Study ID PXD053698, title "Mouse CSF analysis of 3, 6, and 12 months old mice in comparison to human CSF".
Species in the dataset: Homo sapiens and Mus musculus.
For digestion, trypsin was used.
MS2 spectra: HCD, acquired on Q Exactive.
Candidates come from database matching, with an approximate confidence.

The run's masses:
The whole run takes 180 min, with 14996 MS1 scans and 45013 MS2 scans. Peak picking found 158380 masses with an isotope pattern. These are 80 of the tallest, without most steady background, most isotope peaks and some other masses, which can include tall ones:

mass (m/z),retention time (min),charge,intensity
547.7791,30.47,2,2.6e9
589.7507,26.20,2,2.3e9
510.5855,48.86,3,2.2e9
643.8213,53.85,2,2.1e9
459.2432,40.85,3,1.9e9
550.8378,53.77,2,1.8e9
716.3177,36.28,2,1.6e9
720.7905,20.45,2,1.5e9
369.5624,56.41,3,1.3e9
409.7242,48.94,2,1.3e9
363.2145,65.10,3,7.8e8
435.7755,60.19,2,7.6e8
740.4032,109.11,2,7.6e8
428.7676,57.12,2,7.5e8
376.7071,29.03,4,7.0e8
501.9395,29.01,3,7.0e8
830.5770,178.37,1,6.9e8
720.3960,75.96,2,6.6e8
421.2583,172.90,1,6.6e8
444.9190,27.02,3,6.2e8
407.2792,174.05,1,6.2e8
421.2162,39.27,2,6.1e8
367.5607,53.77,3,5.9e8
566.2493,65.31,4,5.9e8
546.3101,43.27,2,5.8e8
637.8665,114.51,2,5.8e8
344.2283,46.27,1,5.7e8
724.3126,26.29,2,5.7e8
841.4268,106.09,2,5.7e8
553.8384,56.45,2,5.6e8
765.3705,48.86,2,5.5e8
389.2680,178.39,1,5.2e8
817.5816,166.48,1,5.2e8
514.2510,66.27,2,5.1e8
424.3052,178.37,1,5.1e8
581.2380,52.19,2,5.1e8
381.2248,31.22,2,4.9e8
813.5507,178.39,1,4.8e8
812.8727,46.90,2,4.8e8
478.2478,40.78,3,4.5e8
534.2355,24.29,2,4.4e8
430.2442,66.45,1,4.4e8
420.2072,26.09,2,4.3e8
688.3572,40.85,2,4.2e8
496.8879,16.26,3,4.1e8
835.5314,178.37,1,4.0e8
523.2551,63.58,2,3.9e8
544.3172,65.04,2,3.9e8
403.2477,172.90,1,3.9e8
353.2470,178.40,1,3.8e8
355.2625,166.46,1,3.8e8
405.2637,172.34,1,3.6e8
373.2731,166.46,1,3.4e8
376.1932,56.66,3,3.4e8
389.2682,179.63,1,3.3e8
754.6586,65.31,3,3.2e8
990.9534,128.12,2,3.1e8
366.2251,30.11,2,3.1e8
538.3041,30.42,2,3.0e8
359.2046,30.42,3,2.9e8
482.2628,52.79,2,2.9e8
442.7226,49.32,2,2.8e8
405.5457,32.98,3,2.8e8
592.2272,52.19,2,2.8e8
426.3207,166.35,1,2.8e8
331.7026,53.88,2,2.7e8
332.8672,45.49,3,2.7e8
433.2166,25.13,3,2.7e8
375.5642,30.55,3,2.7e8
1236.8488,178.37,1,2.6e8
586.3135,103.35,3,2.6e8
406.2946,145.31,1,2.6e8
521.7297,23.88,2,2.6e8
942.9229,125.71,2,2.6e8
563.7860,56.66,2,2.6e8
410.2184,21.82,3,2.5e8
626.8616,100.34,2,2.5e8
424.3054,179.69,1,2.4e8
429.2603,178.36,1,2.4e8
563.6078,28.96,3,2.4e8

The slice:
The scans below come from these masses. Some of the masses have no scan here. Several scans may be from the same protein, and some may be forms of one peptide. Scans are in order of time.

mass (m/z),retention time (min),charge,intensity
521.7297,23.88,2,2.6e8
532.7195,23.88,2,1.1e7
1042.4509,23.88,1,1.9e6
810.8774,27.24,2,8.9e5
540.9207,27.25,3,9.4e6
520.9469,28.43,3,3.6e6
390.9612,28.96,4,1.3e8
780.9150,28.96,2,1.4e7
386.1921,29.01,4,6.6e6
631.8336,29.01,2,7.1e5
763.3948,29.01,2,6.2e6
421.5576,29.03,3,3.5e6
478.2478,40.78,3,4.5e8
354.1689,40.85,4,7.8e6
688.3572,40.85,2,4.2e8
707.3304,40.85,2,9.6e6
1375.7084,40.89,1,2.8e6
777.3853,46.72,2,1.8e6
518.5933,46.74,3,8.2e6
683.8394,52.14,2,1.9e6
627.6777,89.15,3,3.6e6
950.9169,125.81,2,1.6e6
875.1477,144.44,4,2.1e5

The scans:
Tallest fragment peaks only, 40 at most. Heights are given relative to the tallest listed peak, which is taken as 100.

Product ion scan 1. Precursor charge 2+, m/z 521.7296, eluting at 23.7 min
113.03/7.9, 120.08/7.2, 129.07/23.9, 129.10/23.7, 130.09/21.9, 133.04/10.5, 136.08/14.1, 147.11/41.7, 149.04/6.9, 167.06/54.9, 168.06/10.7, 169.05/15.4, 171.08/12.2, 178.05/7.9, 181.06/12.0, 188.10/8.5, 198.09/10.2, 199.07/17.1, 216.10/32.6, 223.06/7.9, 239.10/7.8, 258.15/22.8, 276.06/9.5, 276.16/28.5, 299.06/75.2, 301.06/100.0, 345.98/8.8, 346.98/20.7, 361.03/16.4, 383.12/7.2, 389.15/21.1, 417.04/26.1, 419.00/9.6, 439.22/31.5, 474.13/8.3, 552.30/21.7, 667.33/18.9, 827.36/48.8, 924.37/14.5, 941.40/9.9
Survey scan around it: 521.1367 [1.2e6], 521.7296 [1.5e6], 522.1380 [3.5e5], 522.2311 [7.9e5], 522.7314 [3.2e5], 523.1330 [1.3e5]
Proposed peptides:
1. TNC[+57.0215]DLYEK, 0.99
Ions assigned:
113.03/7.9 ?, 120.08/7.2 ?, 129.07/23.9 ?, 129.10/23.7 y1-H2O, 130.09/21.9 y1-NH3, 133.04/10.5 Imm-C(cam), 136.08/14.1 Imm-Y, 147.11/41.7 y1, 149.04/6.9 ?, 167.06/54.9 ?, 168.06/10.7 ?, 169.05/15.4 ?, 171.08/12.2 ?, 178.05/7.9 ?, 181.06/12.0 ?, 188.10/8.5 a2, 198.09/10.2 b2-H2O, 199.07/17.1 b2-NH3, 216.10/32.6 b2, 223.06/7.9 ?, 239.10/7.8 ?, 258.15/22.8 y2-H2O, 276.06/9.5 C[+57.0215]D internal, 276.16/28.5 y2, 299.06/75.2 ?, 301.06/100.0 ?, 345.98/8.8 ?, 346.98/20.7 ?, 361.03/16.4 ?, 383.12/7.2 ?, 389.15/21.1 C[+57.0215]DL internal, 417.04/26.1 ?, 419.00/9.6 ?, 439.22/31.5 y3, 474.13/8.3 b4-NH3, 552.30/21.7 y4, 667.33/18.9 y5, 827.36/48.8 y6, 924.37/14.5 ?, 941.40/9.9 y7

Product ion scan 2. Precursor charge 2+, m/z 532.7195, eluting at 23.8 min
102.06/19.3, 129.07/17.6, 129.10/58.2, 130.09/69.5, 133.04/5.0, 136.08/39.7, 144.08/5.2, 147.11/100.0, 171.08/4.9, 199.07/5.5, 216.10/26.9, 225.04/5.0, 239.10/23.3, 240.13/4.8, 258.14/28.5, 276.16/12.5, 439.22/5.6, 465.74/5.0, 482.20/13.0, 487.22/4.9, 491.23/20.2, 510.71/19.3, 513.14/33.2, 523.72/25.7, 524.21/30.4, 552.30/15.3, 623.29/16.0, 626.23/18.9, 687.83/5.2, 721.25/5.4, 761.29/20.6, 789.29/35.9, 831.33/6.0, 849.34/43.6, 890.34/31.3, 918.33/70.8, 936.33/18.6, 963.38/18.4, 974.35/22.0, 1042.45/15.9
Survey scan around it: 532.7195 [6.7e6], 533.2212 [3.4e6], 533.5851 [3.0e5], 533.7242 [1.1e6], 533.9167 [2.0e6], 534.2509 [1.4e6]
Compared with scan 1, this peptide measures about 21.98 Da heavier. Recurring here: scan 1's b2, y1, y2, y3 and y4. Shifted by that mass: scan 1's y6 to 849.34, y7 to 963.38.
Proposed peptides:
1. TNC[+57.0215]DLYEK and a sodium ion in place of a proton (+21.982 Da), position not fixed by the fragments, 0.90
Ions assigned:
102.06/19.3 Imm-E, 129.07/17.6 ?, 129.10/58.2 y1-H2O, 130.09/69.5 y1-NH3, 133.04/5.0 Imm-C(cam), 136.08/39.7 Imm-Y, 144.08/5.2 ?, 147.11/100.0 y1, 171.08/4.9 ?, 199.07/5.5 b2-NH3, 216.10/26.9 b2, 225.04/5.0 ?, 239.10/23.3 ?, 240.13/4.8 ?, 258.14/28.5 y2-H2O, 276.16/12.5 y2, 439.22/5.6 y3, 465.74/5.0 ?, 482.20/13.0 y7++, 487.22/4.9 ?, 491.23/20.2 ?, 510.71/19.3 ?, 513.14/33.2 b4, 523.72/25.7 precursor-H2O++, 524.21/30.4 precursor-NH3++, 552.30/15.3 y4, 623.29/16.0 ?, 626.23/18.9 b5, 687.83/5.2 ?, 721.25/5.4 ?, 761.29/20.6 a6, 789.29/35.9 b6, 831.33/6.0 y6-H2O, 849.34/43.6 y6, 890.34/31.3 a7, 918.33/70.8 b7, 936.33/18.6 ?, 963.38/18.4 y7, 974.35/22.0 ?, 1042.45/15.9 ?

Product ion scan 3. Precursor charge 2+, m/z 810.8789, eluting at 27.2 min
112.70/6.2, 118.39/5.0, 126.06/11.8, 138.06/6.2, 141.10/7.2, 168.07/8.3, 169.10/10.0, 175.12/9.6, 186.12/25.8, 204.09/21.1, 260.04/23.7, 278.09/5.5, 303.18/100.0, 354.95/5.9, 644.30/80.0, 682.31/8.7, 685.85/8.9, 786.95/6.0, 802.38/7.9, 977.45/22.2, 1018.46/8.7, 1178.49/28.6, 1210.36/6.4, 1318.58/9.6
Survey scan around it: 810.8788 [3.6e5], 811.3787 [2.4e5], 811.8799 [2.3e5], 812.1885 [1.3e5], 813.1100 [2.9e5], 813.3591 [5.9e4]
Proposed peptides:
1. VGTK[+57.0215]C[+57.0215]C[+57.0215]TLPEDQR, 0.90
Ions assigned:
112.70/6.2 ?, 118.39/5.0 ?, 126.06/11.8 ?, 138.06/6.2 ?, 141.10/7.2 ?, 168.07/8.3 ?, 169.10/10.0 ?, 175.12/9.6 y1, 186.12/25.8 ?, 204.09/21.1 ?, 260.04/23.7 ?, 278.09/5.5 ?, 303.18/100.0 y2, 354.95/5.9 ?, 644.30/80.0 y5, 682.31/8.7 y10++, 685.85/8.9 ?, 786.95/6.0 ?, 802.38/7.9 precursor-NH3++, 977.45/22.2 b8, 1018.46/8.7 y8, 1178.49/28.6 y9, 1210.36/6.4 ?, 1318.58/9.6 b11

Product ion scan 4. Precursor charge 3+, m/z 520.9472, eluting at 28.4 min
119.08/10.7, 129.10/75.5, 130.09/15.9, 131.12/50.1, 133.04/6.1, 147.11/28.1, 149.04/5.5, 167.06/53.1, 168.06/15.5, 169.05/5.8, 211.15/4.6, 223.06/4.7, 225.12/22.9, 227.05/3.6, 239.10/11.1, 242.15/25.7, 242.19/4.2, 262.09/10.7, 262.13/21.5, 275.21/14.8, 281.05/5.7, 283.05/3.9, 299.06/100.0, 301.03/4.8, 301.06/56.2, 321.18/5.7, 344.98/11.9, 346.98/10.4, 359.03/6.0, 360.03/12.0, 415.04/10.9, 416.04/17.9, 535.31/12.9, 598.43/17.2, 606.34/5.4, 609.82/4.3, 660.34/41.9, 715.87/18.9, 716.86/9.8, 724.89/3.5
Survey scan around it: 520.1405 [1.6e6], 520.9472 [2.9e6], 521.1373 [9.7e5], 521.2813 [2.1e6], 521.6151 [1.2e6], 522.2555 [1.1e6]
Proposed peptides:
1. LQTC[+57.0215]C[+57.0215]DK[+57.0215]PLLKK, 0.30
2. LQTC[+57.0215]C[+57.0215]D[+57.0215]KPLLKK, 0.10
The site of the modification is ambiguous.
Ions assigned, assuming the first:
119.08/10.7 ?, 129.10/75.5 y1-H2O, 130.09/15.9 y1-NH3, 131.12/50.1 ?, 133.04/6.1 Imm-C(cam), 147.11/28.1 y1, 149.04/5.5 ?, 167.06/53.1 ?, 168.06/15.5 ?, 169.05/5.8 ?, 211.15/4.6 ?, 223.06/4.7 ?, 225.12/22.9 b2-NH3, 227.05/3.6 ?, 239.10/11.1 ?, 242.15/25.7 b2, 242.19/4.2 ?, 262.09/10.7 ?, 262.13/21.5 ?, 275.21/14.8 y2, 281.05/5.7 ?, 283.05/3.9 ?, 299.06/100.0 ?, 301.03/4.8 ?, 301.06/56.2 ?, 321.18/5.7 ?, 344.98/11.9 ?, 346.98/10.4 ?, 359.03/6.0 ?, 360.03/12.0 ?, 415.04/10.9 ?, 416.04/17.9 ?, 535.31/12.9 ?, 598.43/17.2 y5, 606.34/5.4 ?, 609.82/4.3 y9++, 660.34/41.9 y10++, 715.87/18.9 y11-NH3++, 716.86/9.8 ?, 724.89/3.5 ?

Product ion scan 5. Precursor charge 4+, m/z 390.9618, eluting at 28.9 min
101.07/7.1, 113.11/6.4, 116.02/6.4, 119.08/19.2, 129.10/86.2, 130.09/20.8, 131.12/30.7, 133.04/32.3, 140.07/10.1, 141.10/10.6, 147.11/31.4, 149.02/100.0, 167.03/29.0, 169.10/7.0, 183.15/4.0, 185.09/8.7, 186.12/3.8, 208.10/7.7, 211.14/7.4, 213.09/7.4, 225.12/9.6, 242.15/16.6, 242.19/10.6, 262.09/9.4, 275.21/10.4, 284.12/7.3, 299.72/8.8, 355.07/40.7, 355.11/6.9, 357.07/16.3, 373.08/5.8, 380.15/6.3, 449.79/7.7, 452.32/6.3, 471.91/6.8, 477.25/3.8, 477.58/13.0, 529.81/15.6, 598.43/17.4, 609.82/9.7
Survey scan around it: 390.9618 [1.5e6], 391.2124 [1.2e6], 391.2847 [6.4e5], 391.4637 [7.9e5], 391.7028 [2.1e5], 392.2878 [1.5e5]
Proposed peptides:
1. LQTC[+57.0215]C[+57.0215]DK[+57.0215]PLLKK, 0.55
2. LQTC[+57.0215]C[+57.0215]D[+57.0215]KPLLKK, 0.20
The site of the modification is ambiguous.
Ions assigned, assuming the first:
101.07/7.1 Imm-Q, 113.11/6.4 ?, 116.02/6.4 ?, 119.08/19.2 ?, 129.10/86.2 y1-H2O, 130.09/20.8 y1-NH3, 131.12/30.7 ?, 133.04/32.3 Imm-C(cam), 140.07/10.1 ?, 141.10/10.6 ?, 147.11/31.4 y1, 149.02/100.0 ?, 167.03/29.0 ?, 169.10/7.0 ?, 183.15/4.0 ?, 185.09/8.7 ?, 186.12/3.8 ?, 208.10/7.7 ?, 211.14/7.4 ?, 213.09/7.4 ?, 225.12/9.6 b2-NH3, 242.15/16.6 b2, 242.19/10.6 ?, 262.09/9.4 ?, 275.21/10.4 y2, 284.12/7.3 ?, 299.72/8.8 y5++, 355.07/40.7 ?, 355.11/6.9 ?, 357.07/16.3 ?, 373.08/5.8 ?, 380.15/6.3 ?, 449.79/7.7 y7++, 452.32/6.3 PLLK internal, 471.91/6.8 ?, 477.25/3.8 ?, 477.58/13.0 ?, 529.81/15.6 y8++, 598.43/17.4 y5, 609.82/9.7 y9++

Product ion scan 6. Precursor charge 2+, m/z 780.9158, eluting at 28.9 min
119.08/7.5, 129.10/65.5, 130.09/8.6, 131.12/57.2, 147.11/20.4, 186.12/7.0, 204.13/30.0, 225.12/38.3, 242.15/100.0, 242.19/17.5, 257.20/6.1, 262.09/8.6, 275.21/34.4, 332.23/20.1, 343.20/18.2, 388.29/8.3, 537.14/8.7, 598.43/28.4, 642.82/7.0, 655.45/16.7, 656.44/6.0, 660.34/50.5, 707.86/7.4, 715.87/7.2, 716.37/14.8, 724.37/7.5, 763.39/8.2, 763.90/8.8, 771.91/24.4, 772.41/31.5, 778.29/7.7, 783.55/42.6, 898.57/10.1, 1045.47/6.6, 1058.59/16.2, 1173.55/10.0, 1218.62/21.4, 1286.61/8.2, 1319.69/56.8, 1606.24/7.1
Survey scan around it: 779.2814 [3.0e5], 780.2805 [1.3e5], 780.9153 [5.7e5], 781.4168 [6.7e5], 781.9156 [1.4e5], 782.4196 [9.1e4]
Proposed peptides:
1. LQTC[+57.0215]C[+57.0215]DK[+57.0215]PLLKK, 0.70
Ions assigned:
119.08/7.5 ?, 129.10/65.5 y1-H2O, 130.09/8.6 y1-NH3, 131.12/57.2 ?, 147.11/20.4 y1, 186.12/7.0 ?, 204.13/30.0 ?, 225.12/38.3 b2-NH3, 242.15/100.0 b2, 242.19/17.5 LK internal, 257.20/6.1 y2-H2O, 262.09/8.6 TC[+57.0215] internal, 275.21/34.4 y2, 332.23/20.1 ?, 343.20/18.2 b3, 388.29/8.3 y3, 537.14/8.7 TC[+57.0215]C[+57.0215]D internal, 598.43/28.4 y5, 642.82/7.0 ?, 655.45/16.7 ?, 656.44/6.0 ?, 660.34/50.5 y10++, 707.86/7.4 b11++, 715.87/7.2 y11-NH3++, 716.37/14.8 ?, 724.37/7.5 y11++, 763.39/8.2 ?, 763.90/8.8 ?, 771.91/24.4 precursor-H2O++, 772.41/31.5 precursor-H2O++ isotope, 778.29/7.7 b6, 783.55/42.6 y6, 898.57/10.1 y7, 1045.47/6.6 ?, 1058.59/16.2 y8, 1173.55/10.0 b9, 1218.62/21.4 y9, 1286.61/8.2 ?, 1319.69/56.8 y10, 1606.24/7.1 ?

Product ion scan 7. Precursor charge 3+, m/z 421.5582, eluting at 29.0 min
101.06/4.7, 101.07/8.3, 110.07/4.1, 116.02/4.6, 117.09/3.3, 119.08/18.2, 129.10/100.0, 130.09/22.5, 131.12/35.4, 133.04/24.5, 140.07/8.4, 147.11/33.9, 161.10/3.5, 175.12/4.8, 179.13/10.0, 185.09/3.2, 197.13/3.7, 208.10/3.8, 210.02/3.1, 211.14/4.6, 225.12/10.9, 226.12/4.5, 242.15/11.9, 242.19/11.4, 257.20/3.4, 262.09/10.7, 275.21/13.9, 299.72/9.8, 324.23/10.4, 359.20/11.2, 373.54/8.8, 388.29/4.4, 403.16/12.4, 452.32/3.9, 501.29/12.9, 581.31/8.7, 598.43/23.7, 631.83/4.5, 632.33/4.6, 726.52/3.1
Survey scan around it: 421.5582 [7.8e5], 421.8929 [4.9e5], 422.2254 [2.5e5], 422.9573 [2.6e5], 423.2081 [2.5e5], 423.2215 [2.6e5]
Proposed peptides:
1. TC[+57.0215]C[+57.0215]DKPLLKK, 0.99
Ions assigned:
101.06/4.7 ?, 101.07/8.3 ?, 110.07/4.1 ?, 116.02/4.6 ?, 117.09/3.3 ?, 119.08/18.2 ?, 129.10/100.0 y1-H2O, 130.09/22.5 y1-NH3, 131.12/35.4 ?, 133.04/24.5 Imm-C(cam), 140.07/8.4 ?, 147.11/33.9 y1, 161.10/3.5 ?, 175.12/4.8 ?, 179.13/10.0 ?, 185.09/3.2 ?, 197.13/3.7 ?, 208.10/3.8 ?, 210.02/3.1 ?, 211.14/4.6 ?, 225.12/10.9 ?, 226.12/4.5 ?, 242.15/11.9 ?, 242.19/11.4 ?, 257.20/3.4 y2-H2O, 262.09/10.7 b2, 275.21/13.9 y2, 299.72/9.8 y5++, 324.23/10.4 PLL internal, 359.20/11.2 ?, 373.54/8.8 ?, 388.29/4.4 y3, 403.16/12.4 ?, 452.32/3.9 KPLL internal, 501.29/12.9 y8++, 581.31/8.7 y9++, 598.43/23.7 y5, 631.83/4.5 ?, 632.33/4.6 ?, 726.52/3.1 y6

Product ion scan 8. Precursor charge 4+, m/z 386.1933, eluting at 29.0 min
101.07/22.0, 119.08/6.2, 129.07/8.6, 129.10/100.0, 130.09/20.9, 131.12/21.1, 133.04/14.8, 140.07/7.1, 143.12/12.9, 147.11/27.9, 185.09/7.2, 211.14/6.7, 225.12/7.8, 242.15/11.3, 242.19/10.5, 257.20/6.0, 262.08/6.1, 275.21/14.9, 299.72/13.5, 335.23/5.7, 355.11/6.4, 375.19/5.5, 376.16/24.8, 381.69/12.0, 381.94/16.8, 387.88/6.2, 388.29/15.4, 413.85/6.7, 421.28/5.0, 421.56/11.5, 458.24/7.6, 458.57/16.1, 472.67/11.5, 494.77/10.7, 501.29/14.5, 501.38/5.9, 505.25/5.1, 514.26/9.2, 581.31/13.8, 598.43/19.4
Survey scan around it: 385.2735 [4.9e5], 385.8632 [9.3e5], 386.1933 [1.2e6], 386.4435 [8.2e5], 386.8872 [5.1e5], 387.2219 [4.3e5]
Proposed peptides: no confident match

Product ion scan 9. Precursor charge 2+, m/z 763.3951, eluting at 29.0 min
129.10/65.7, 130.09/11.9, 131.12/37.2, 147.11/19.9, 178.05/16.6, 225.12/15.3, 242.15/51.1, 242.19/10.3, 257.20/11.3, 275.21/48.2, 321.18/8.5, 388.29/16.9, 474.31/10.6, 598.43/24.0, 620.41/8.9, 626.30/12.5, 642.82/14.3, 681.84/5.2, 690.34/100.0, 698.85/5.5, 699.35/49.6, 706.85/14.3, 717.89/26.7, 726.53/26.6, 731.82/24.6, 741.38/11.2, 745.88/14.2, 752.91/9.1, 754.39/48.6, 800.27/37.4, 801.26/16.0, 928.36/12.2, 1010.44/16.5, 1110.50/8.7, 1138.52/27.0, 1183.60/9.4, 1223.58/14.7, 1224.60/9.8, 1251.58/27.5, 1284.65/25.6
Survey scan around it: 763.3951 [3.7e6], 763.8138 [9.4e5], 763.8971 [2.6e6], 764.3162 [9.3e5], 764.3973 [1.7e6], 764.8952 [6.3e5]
Against scan 7, the neutral mass is about 263.12 Da heavier. The two peak together, so the shorter may have broken off the longer in the ion source. Recurring here: scan 7's y1, y2, y3, y5 and y6.
Proposed peptides:
1. LQTC[+57.0215]C[+57.0215]DKPLLKK with a sodium ion in place of a proton (+21.982 Da); the site is not settled, 0.90
Ions assigned:
129.10/65.7 y1-H2O, 130.09/11.9 y1-NH3, 131.12/37.2 ?, 147.11/19.9 y1, 178.05/16.6 ?, 225.12/15.3 b2-NH3, 242.15/51.1 b2, 242.19/10.3 LK internal, 257.20/11.3 y2-H2O, 275.21/48.2 y2, 321.18/8.5 ?, 388.29/16.9 y3, 474.31/10.6 ?, 598.43/24.0 y5, 620.41/8.9 ?, 626.30/12.5 b10++, 642.82/14.3 y10++, 681.84/5.2 b11-NH3++, 690.34/100.0 b11++, 698.85/5.5 ?, 699.35/49.6 ?, 706.85/14.3 y11++, 717.89/26.7 ?, 726.53/26.6 y6, 731.82/24.6 ?, 741.38/11.2 ?, 745.88/14.2 ?, 752.91/9.1 ?, 754.39/48.6 precursor-H2O++, 800.27/37.4 b6, 801.26/16.0 ?, 928.36/12.2 b7, 1010.44/16.5 ?, 1110.50/8.7 ?, 1138.52/27.0 ?, 1183.60/9.4 y9, 1223.58/14.7 ?, 1224.60/9.8 ?, 1251.58/27.5 b10, 1284.65/25.6 y10

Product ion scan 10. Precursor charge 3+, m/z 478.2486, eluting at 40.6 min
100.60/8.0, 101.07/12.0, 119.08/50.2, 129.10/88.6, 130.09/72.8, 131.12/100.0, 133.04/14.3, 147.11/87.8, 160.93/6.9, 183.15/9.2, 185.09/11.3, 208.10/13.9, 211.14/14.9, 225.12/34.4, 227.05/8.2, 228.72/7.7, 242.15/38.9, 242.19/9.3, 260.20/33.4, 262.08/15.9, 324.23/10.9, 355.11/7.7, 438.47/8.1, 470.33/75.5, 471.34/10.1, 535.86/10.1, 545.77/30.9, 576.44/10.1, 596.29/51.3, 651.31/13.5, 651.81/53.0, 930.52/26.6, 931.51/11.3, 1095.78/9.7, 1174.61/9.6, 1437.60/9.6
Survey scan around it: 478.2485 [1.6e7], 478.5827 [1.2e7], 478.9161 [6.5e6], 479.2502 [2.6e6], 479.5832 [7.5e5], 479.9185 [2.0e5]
Compared with scan 9, this peptide measures about 93.05 Da lighter. The peaks in common include scan 9's b2 and y1. Shifted by that mass, divided by the ion's charge: scan 9's y10++ to 596.29 (y9++ here).
Proposed peptides:
1. LQTC[+57.0215]C[+57.0215]DK[+57.0215]PLLK, 0.55
2. LQTC[+57.0215]C[+57.0215]D[+57.0215]KPLLK, 0.20
The site of the modification is ambiguous.
Ions assigned, assuming the first:
100.60/8.0 ?, 101.07/12.0 Imm-Q, 119.08/50.2 ?, 129.10/88.6 y1-H2O, 130.09/72.8 y1-NH3, 131.12/100.0 ?, 133.04/14.3 Imm-C(cam), 147.11/87.8 y1, 160.93/6.9 ?, 183.15/9.2 PL-CO internal, 185.09/11.3 ?, 208.10/13.9 ?, 211.14/14.9 PL internal, 225.12/34.4 b2-NH3, 227.05/8.2 ?, 228.72/7.7 ?, 242.15/38.9 b2, 242.19/9.3 y2-H2O, 260.20/33.4 y2, 262.08/15.9 TC[+57.0215] internal, 324.23/10.9 PLL internal, 355.11/7.7 ?, 438.47/8.1 ?, 470.33/75.5 y4, 471.34/10.1 ?, 535.86/10.1 ?, 545.77/30.9 y8++, 576.44/10.1 ?, 596.29/51.3 y9++, 651.31/13.5 ?, 651.81/53.0 y10-NH3++, 930.52/26.6 ?, 931.51/11.3 ?, 1095.78/9.7 ?, 1174.61/9.6 ?, 1437.60/9.6 ?

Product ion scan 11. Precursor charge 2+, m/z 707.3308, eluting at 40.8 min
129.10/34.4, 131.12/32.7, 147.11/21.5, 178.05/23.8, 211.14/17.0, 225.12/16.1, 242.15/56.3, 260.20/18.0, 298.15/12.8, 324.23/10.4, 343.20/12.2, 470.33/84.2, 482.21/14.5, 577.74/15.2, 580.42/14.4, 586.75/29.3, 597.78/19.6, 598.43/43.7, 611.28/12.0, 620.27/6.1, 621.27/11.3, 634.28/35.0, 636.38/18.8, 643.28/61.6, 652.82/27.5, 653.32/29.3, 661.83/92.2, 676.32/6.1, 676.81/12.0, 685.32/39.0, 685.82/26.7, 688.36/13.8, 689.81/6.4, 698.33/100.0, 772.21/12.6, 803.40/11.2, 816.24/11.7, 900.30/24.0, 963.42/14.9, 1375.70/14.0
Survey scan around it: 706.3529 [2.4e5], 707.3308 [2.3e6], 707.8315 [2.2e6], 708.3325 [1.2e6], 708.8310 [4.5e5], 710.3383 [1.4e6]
Compared with scan 9, the neutral mass is about 112.13 Da lighter. Recurring here: scan 9's b2 and y1. Shifted by that mass, divided by the ion's charge: that scan's b7 to 816.24 (b6 here), b11++ to 634.28 (b10++ here).
Proposed peptides:
1. LQTC[+57.0215]C[+57.0215]DKPLLK with a calcium ion in place of two protons (+37.947 Da) (unlocalised), 0.90
Ions assigned:
129.10/34.4 y1-H2O, 131.12/32.7 ?, 147.11/21.5 y1, 178.05/23.8 ?, 211.14/17.0 PL internal, 225.12/16.1 b2-NH3, 242.15/56.3 b2, 260.20/18.0 y2, 298.15/12.8 ?, 324.23/10.4 PLL internal, 343.20/12.2 b3, 470.33/84.2 y4, 482.21/14.5 ?, 577.74/15.2 b9++, 580.42/14.4 ?, 586.75/29.3 ?, 597.78/19.6 ?, 598.43/43.7 y5, 611.28/12.0 ?, 620.27/6.1 ?, 621.27/11.3 ?, 634.28/35.0 b10++, 636.38/18.8 ?, 643.28/61.6 ?, 652.82/27.5 ?, 653.32/29.3 ?, 661.83/92.2 ?, 676.32/6.1 ?, 676.81/12.0 ?, 685.32/39.0 ?, 685.82/26.7 ?, 688.36/13.8 ?, 689.81/6.4 ?, 698.33/100.0 precursor-H2O++, 772.21/12.6 ?, 803.40/11.2 ?, 816.24/11.7 b6, 900.30/24.0 ?, 963.42/14.9 ?, 1375.70/14.0 ?

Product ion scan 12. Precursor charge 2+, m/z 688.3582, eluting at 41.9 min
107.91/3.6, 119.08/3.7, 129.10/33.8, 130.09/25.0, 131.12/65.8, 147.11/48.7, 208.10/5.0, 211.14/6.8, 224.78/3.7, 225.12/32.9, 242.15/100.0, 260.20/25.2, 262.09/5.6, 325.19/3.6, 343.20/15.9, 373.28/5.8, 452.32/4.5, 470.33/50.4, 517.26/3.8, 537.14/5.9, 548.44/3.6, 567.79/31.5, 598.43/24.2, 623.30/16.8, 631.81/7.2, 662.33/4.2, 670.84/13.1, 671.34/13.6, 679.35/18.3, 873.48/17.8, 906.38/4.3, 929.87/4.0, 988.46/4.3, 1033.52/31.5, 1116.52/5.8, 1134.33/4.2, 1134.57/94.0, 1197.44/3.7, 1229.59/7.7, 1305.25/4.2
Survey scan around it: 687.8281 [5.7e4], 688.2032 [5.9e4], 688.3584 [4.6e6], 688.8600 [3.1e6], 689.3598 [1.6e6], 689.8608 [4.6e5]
Relative to scan 11, this peptide measures about 37.95 Da lighter. Recurring here: that scan's b2, b3, y1, y2, y4 and y5.
Proposed peptides:
1. LQTC[+57.0215]C[+57.0215]DKPLLK, 0.99
Ions assigned:
107.91/3.6 ?, 119.08/3.7 ?, 129.10/33.8 y1-H2O, 130.09/25.0 y1-NH3, 131.12/65.8 ?, 147.11/48.7 y1, 208.10/5.0 ?, 211.14/6.8 PL internal, 224.78/3.7 ?, 225.12/32.9 b2-NH3, 242.15/100.0 b2, 260.20/25.2 y2, 262.09/5.6 TC[+57.0215] internal, 325.19/3.6 b3-H2O, 343.20/15.9 b3, 373.28/5.8 y3, 452.32/4.5 y4-H2O, 470.33/50.4 y4, 517.26/3.8 y8++, 537.14/5.9 TC[+57.0215]C[+57.0215]D internal, 548.44/3.6 ?, 567.79/31.5 y9++, 598.43/24.2 y5, 623.30/16.8 y10-NH3++, 631.81/7.2 y10++, 662.33/4.2 ?, 670.84/13.1 ?, 671.34/13.6 ?, 679.35/18.3 precursor-H2O++, 873.48/17.8 y7, 906.38/4.3 b7, 929.87/4.0 ?, 988.46/4.3 ?, 1033.52/31.5 y8, 1116.52/5.8 b9, 1134.33/4.2 ?, 1134.57/94.0 y9, 1197.44/3.7 ?, 1229.59/7.7 ?, 1305.25/4.2 ?

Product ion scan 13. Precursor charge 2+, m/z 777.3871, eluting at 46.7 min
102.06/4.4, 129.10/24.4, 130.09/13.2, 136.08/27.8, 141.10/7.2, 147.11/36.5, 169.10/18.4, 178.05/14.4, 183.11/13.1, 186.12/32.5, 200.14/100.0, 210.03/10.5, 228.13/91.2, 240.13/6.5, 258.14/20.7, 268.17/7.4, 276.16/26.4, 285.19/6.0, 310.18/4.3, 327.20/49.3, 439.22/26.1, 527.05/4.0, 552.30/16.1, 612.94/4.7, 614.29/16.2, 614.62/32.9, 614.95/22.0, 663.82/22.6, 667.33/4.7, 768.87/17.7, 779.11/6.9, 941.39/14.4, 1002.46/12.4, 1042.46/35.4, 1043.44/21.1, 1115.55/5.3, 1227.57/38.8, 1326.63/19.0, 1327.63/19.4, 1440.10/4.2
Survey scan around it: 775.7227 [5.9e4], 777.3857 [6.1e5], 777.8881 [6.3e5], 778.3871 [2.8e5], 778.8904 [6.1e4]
Relative to scan 1, this peptide measures about 511.32 Da heavier. The peaks in common include that scan's y1, y2, y3, y4, y5 and y7.
Proposed peptides:
1. NLVK[+57.0215]TNC[+57.0215]DLYEK, 0.90
Ions assigned:
102.06/4.4 Imm-E, 129.10/24.4 y1-H2O, 130.09/13.2 y1-NH3, 136.08/27.8 Imm-Y, 141.10/7.2 ?, 147.11/36.5 y1, 169.10/18.4 ?, 178.05/14.4 ?, 183.11/13.1 ?, 186.12/32.5 ?, 200.14/100.0 a2, 210.03/10.5 ?, 228.13/91.2 b2, 240.13/6.5 ?, 258.14/20.7 y2-H2O, 268.17/7.4 ?, 276.16/26.4 y2, 285.19/6.0 VK[+57.0215] internal, 310.18/4.3 b3-NH3, 327.20/49.3 b3, 439.22/26.1 y3, 527.05/4.0 ?, 552.30/16.1 y4, 612.94/4.7 ?, 614.29/16.2 y9++, 614.62/32.9 ?, 614.95/22.0 ?, 663.82/22.6 y10++, 667.33/4.7 y5, 768.87/17.7 precursor-NH3++, 779.11/6.9 ?, 941.39/14.4 y7, 1002.46/12.4 b8, 1042.46/35.4 y8, 1043.44/21.1 ?, 1115.55/5.3 b9, 1227.57/38.8 y9, 1326.63/19.0 y10, 1327.63/19.4 y10 isotope, 1440.10/4.2 ?

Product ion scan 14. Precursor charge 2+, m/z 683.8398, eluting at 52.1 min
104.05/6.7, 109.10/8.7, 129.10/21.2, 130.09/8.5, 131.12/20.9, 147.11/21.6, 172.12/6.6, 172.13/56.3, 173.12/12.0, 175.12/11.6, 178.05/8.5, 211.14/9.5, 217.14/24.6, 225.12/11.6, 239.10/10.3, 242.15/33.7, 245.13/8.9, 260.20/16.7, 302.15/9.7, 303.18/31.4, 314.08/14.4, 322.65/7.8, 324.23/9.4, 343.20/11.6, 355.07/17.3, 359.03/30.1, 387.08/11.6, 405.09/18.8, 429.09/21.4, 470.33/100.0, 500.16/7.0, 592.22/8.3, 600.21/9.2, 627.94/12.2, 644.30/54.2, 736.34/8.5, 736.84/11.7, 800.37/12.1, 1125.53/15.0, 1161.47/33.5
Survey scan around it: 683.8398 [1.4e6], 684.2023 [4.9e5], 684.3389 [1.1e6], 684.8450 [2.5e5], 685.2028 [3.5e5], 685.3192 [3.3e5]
Compared with scan 12, the neutral mass is about 9.04 Da lighter. The peaks in common include scan 12's b2, b3, y1, y2 and y4. Shifted by that mass: that scan's y9 to 1125.53.
Proposed peptides:
1. LQTC[+47.9847]C[+57.0215]DKPLLK, 0.80
Ions assigned:
104.05/6.7 ?, 109.10/8.7 ?, 129.10/21.2 y1-H2O, 130.09/8.5 y1-NH3, 131.12/20.9 ?, 147.11/21.6 y1, 172.12/6.6 ?, 172.13/56.3 ?, 173.12/12.0 ?, 175.12/11.6 ?, 178.05/8.5 ?, 211.14/9.5 ?, 217.14/24.6 ?, 225.12/11.6 b2-NH3, 239.10/10.3 ?, 242.15/33.7 b2, 245.13/8.9 ?, 260.20/16.7 y2, 302.15/9.7 ?, 303.18/31.4 ?, 314.08/14.4 ?, 322.65/7.8 ?, 324.23/9.4 PLL internal, 343.20/11.6 b3, 355.07/17.3 ?, 359.03/30.1 ?, 387.08/11.6 ?, 405.09/18.8 ?, 429.09/21.4 ?, 470.33/100.0 y4, 500.16/7.0 ?, 592.22/8.3 ?, 600.21/9.2 ?, 627.94/12.2 ?, 644.30/54.2 ?, 736.34/8.5 ?, 736.84/11.7 ?, 800.37/12.1 ?, 1125.53/15.0 y9, 1161.47/33.5 ?

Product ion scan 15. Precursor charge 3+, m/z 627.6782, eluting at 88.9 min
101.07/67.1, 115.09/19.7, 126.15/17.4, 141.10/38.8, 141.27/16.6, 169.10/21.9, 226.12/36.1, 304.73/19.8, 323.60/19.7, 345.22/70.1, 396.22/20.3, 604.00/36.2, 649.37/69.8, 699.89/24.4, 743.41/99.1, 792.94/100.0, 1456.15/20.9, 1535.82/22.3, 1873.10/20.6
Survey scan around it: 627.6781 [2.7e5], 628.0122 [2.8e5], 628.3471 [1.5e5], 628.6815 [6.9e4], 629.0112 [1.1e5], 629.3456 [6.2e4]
Proposed peptides:
1. APQVSTPTLVEAARN[+0.9840]LGR, 0.80
Ions assigned:
101.07/67.1 Imm-Q, 115.09/19.7 ?, 126.15/17.4 ?, 141.10/38.8 a2, 141.27/16.6 ?, 169.10/21.9 b2, 226.12/36.1 PQ internal, 304.73/19.8 ?, 323.60/19.7 ?, 345.22/70.1 y3, 396.22/20.3 b4, 604.00/36.2 y17+++, 649.37/69.8 y12++, 699.89/24.4 y13++, 743.41/99.1 y14++, 792.94/100.0 y15++, 1456.15/20.9 ?, 1535.82/22.3 ?, 1873.10/20.6 ?

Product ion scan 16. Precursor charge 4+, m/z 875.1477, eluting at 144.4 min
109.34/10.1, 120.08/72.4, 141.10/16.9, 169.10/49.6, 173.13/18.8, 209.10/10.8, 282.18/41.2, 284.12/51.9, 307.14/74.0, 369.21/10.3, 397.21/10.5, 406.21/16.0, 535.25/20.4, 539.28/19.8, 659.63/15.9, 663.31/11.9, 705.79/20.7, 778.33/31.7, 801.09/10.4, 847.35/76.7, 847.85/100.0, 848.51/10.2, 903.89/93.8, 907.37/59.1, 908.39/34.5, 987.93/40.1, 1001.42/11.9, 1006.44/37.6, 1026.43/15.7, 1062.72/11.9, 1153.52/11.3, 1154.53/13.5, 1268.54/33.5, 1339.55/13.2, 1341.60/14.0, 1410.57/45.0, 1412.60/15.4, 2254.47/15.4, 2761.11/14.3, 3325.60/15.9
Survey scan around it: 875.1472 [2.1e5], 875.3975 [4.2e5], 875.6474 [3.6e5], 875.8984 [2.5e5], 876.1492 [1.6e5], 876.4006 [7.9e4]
Proposed peptides:
1. AHC[+57.0215]LSEVEHDTMPADLPAIAADFVEDQEVC[+57.0215]K, 0.90
Ions assigned:
109.34/10.1 ?, 120.08/72.4 Imm-F, 141.10/16.9 PA-CO internal, 169.10/49.6 PA internal, 173.13/18.8 ?, 209.10/10.8 b2, 282.18/41.2 LPA internal, 284.12/51.9 PAD internal, 307.14/74.0 y2, 369.21/10.3 ?, 397.21/10.5 ?, 406.21/16.0 y3, 535.25/20.4 y4, 539.28/19.8 PAIAAD internal, 659.63/15.9 ?, 663.31/11.9 y5, 705.79/20.7 b12++, 778.33/31.7 y6, 801.09/10.4 ?, 847.35/76.7 b15++, 847.85/100.0 b15++ isotope, 848.51/10.2 ?, 903.89/93.8 b16++, 907.37/59.1 y7, 908.39/34.5 b8-H2O, 987.93/40.1 b18++, 1001.42/11.9 ?, 1006.44/37.6 y8, 1026.43/15.7 ?, 1062.72/11.9 ?, 1153.52/11.3 y9, 1154.53/13.5 ?, 1268.54/33.5 y10, 1339.55/13.2 ?, 1341.60/14.0 ?, 1410.57/45.0 b12, 1412.60/15.4 ?, 2254.47/15.4 ?, 2761.11/14.3 ?, 3325.60/15.9 ?

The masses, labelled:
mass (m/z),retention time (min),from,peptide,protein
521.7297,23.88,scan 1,TNC[+57.0215]DLYEK,Alb
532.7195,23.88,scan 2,TNC[+57.0215]DLYEK + a sodium ion in place of a proton (+21.982 Da) (site open),Alb
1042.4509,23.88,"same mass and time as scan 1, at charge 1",TNC[+57.0215]DLYEK,Alb
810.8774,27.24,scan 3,VGTK[+57.0215]C[+57.0215]C[+57.0215]TLPEDQR,Alb
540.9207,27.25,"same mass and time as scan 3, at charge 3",VGTK[+57.0215]C[+57.0215]C[+57.0215]TLPEDQR,Alb
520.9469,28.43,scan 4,LQTC[+57.0215]C[+57.0215]DK[+57.0215]PLLKK (only a guess),"Alb, if the peptide is right"
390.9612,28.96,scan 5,LQTC[+57.0215]C[+57.0215]DK[+57.0215]PLLKK (uncertain),"Alb, if the peptide is right"
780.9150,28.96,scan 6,LQTC[+57.0215]C[+57.0215]DK[+57.0215]PLLKK (uncertain),"Alb, if the peptide is right"
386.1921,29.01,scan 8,unknown,-
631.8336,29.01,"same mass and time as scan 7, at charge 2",TC[+57.0215]C[+57.0215]DKPLLKK,Alb
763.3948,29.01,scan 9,LQTC[+57.0215]C[+57.0215]DKPLLKK + a sodium ion in place of a proton (+21.982 Da) (site open),Alb
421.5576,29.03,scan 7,TC[+57.0215]C[+57.0215]DKPLLKK,Alb
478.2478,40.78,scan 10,LQTC[+57.0215]C[+57.0215]DK[+57.0215]PLLK (uncertain),"Alb, if the peptide is right"
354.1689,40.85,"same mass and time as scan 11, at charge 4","LQTC[+57.0215]C[+57.0215]DKPLLK, carrying a calcium ion in place of two protons (+37.947 Da) at an undetermined site",Alb
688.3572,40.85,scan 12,LQTC[+57.0215]C[+57.0215]DKPLLK,Alb
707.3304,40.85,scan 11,LQTC[+57.0215]C[+57.0215]DKPLLK with a calcium ion in place of two protons (+37.947 Da) (unlocalised),Alb
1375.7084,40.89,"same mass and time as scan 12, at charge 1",LQTC[+57.0215]C[+57.0215]DKPLLK,Alb
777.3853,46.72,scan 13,NLVK[+57.0215]TNC[+57.0215]DLYEK,Alb
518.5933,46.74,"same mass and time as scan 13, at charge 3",NLVK[+57.0215]TNC[+57.0215]DLYEK,Alb
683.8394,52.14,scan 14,LQTC[+47.9847]C[+57.0215]DKPLLK (uncertain),"Alb, if the peptide is right"
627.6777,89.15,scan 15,APQVSTPTLVEAARN[+0.9840]LGR (uncertain),"Alb, if the peptide is right"
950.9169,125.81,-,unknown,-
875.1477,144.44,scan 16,AHC[+57.0215]LSEVEHDTMPADLPAIAADFVEDQEVC[+57.0215]K,Alb

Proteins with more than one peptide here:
- Scans 1, 2, 3, 7, 9, 11, 12, 13 and 16: 7 peptides of Albumin (Alb, P07724). These scans cover residues 299-341, 410-421 and 457-469 of its 608 residues. Scans 4, 5, 6, 10, 14 and 15 may belong here too.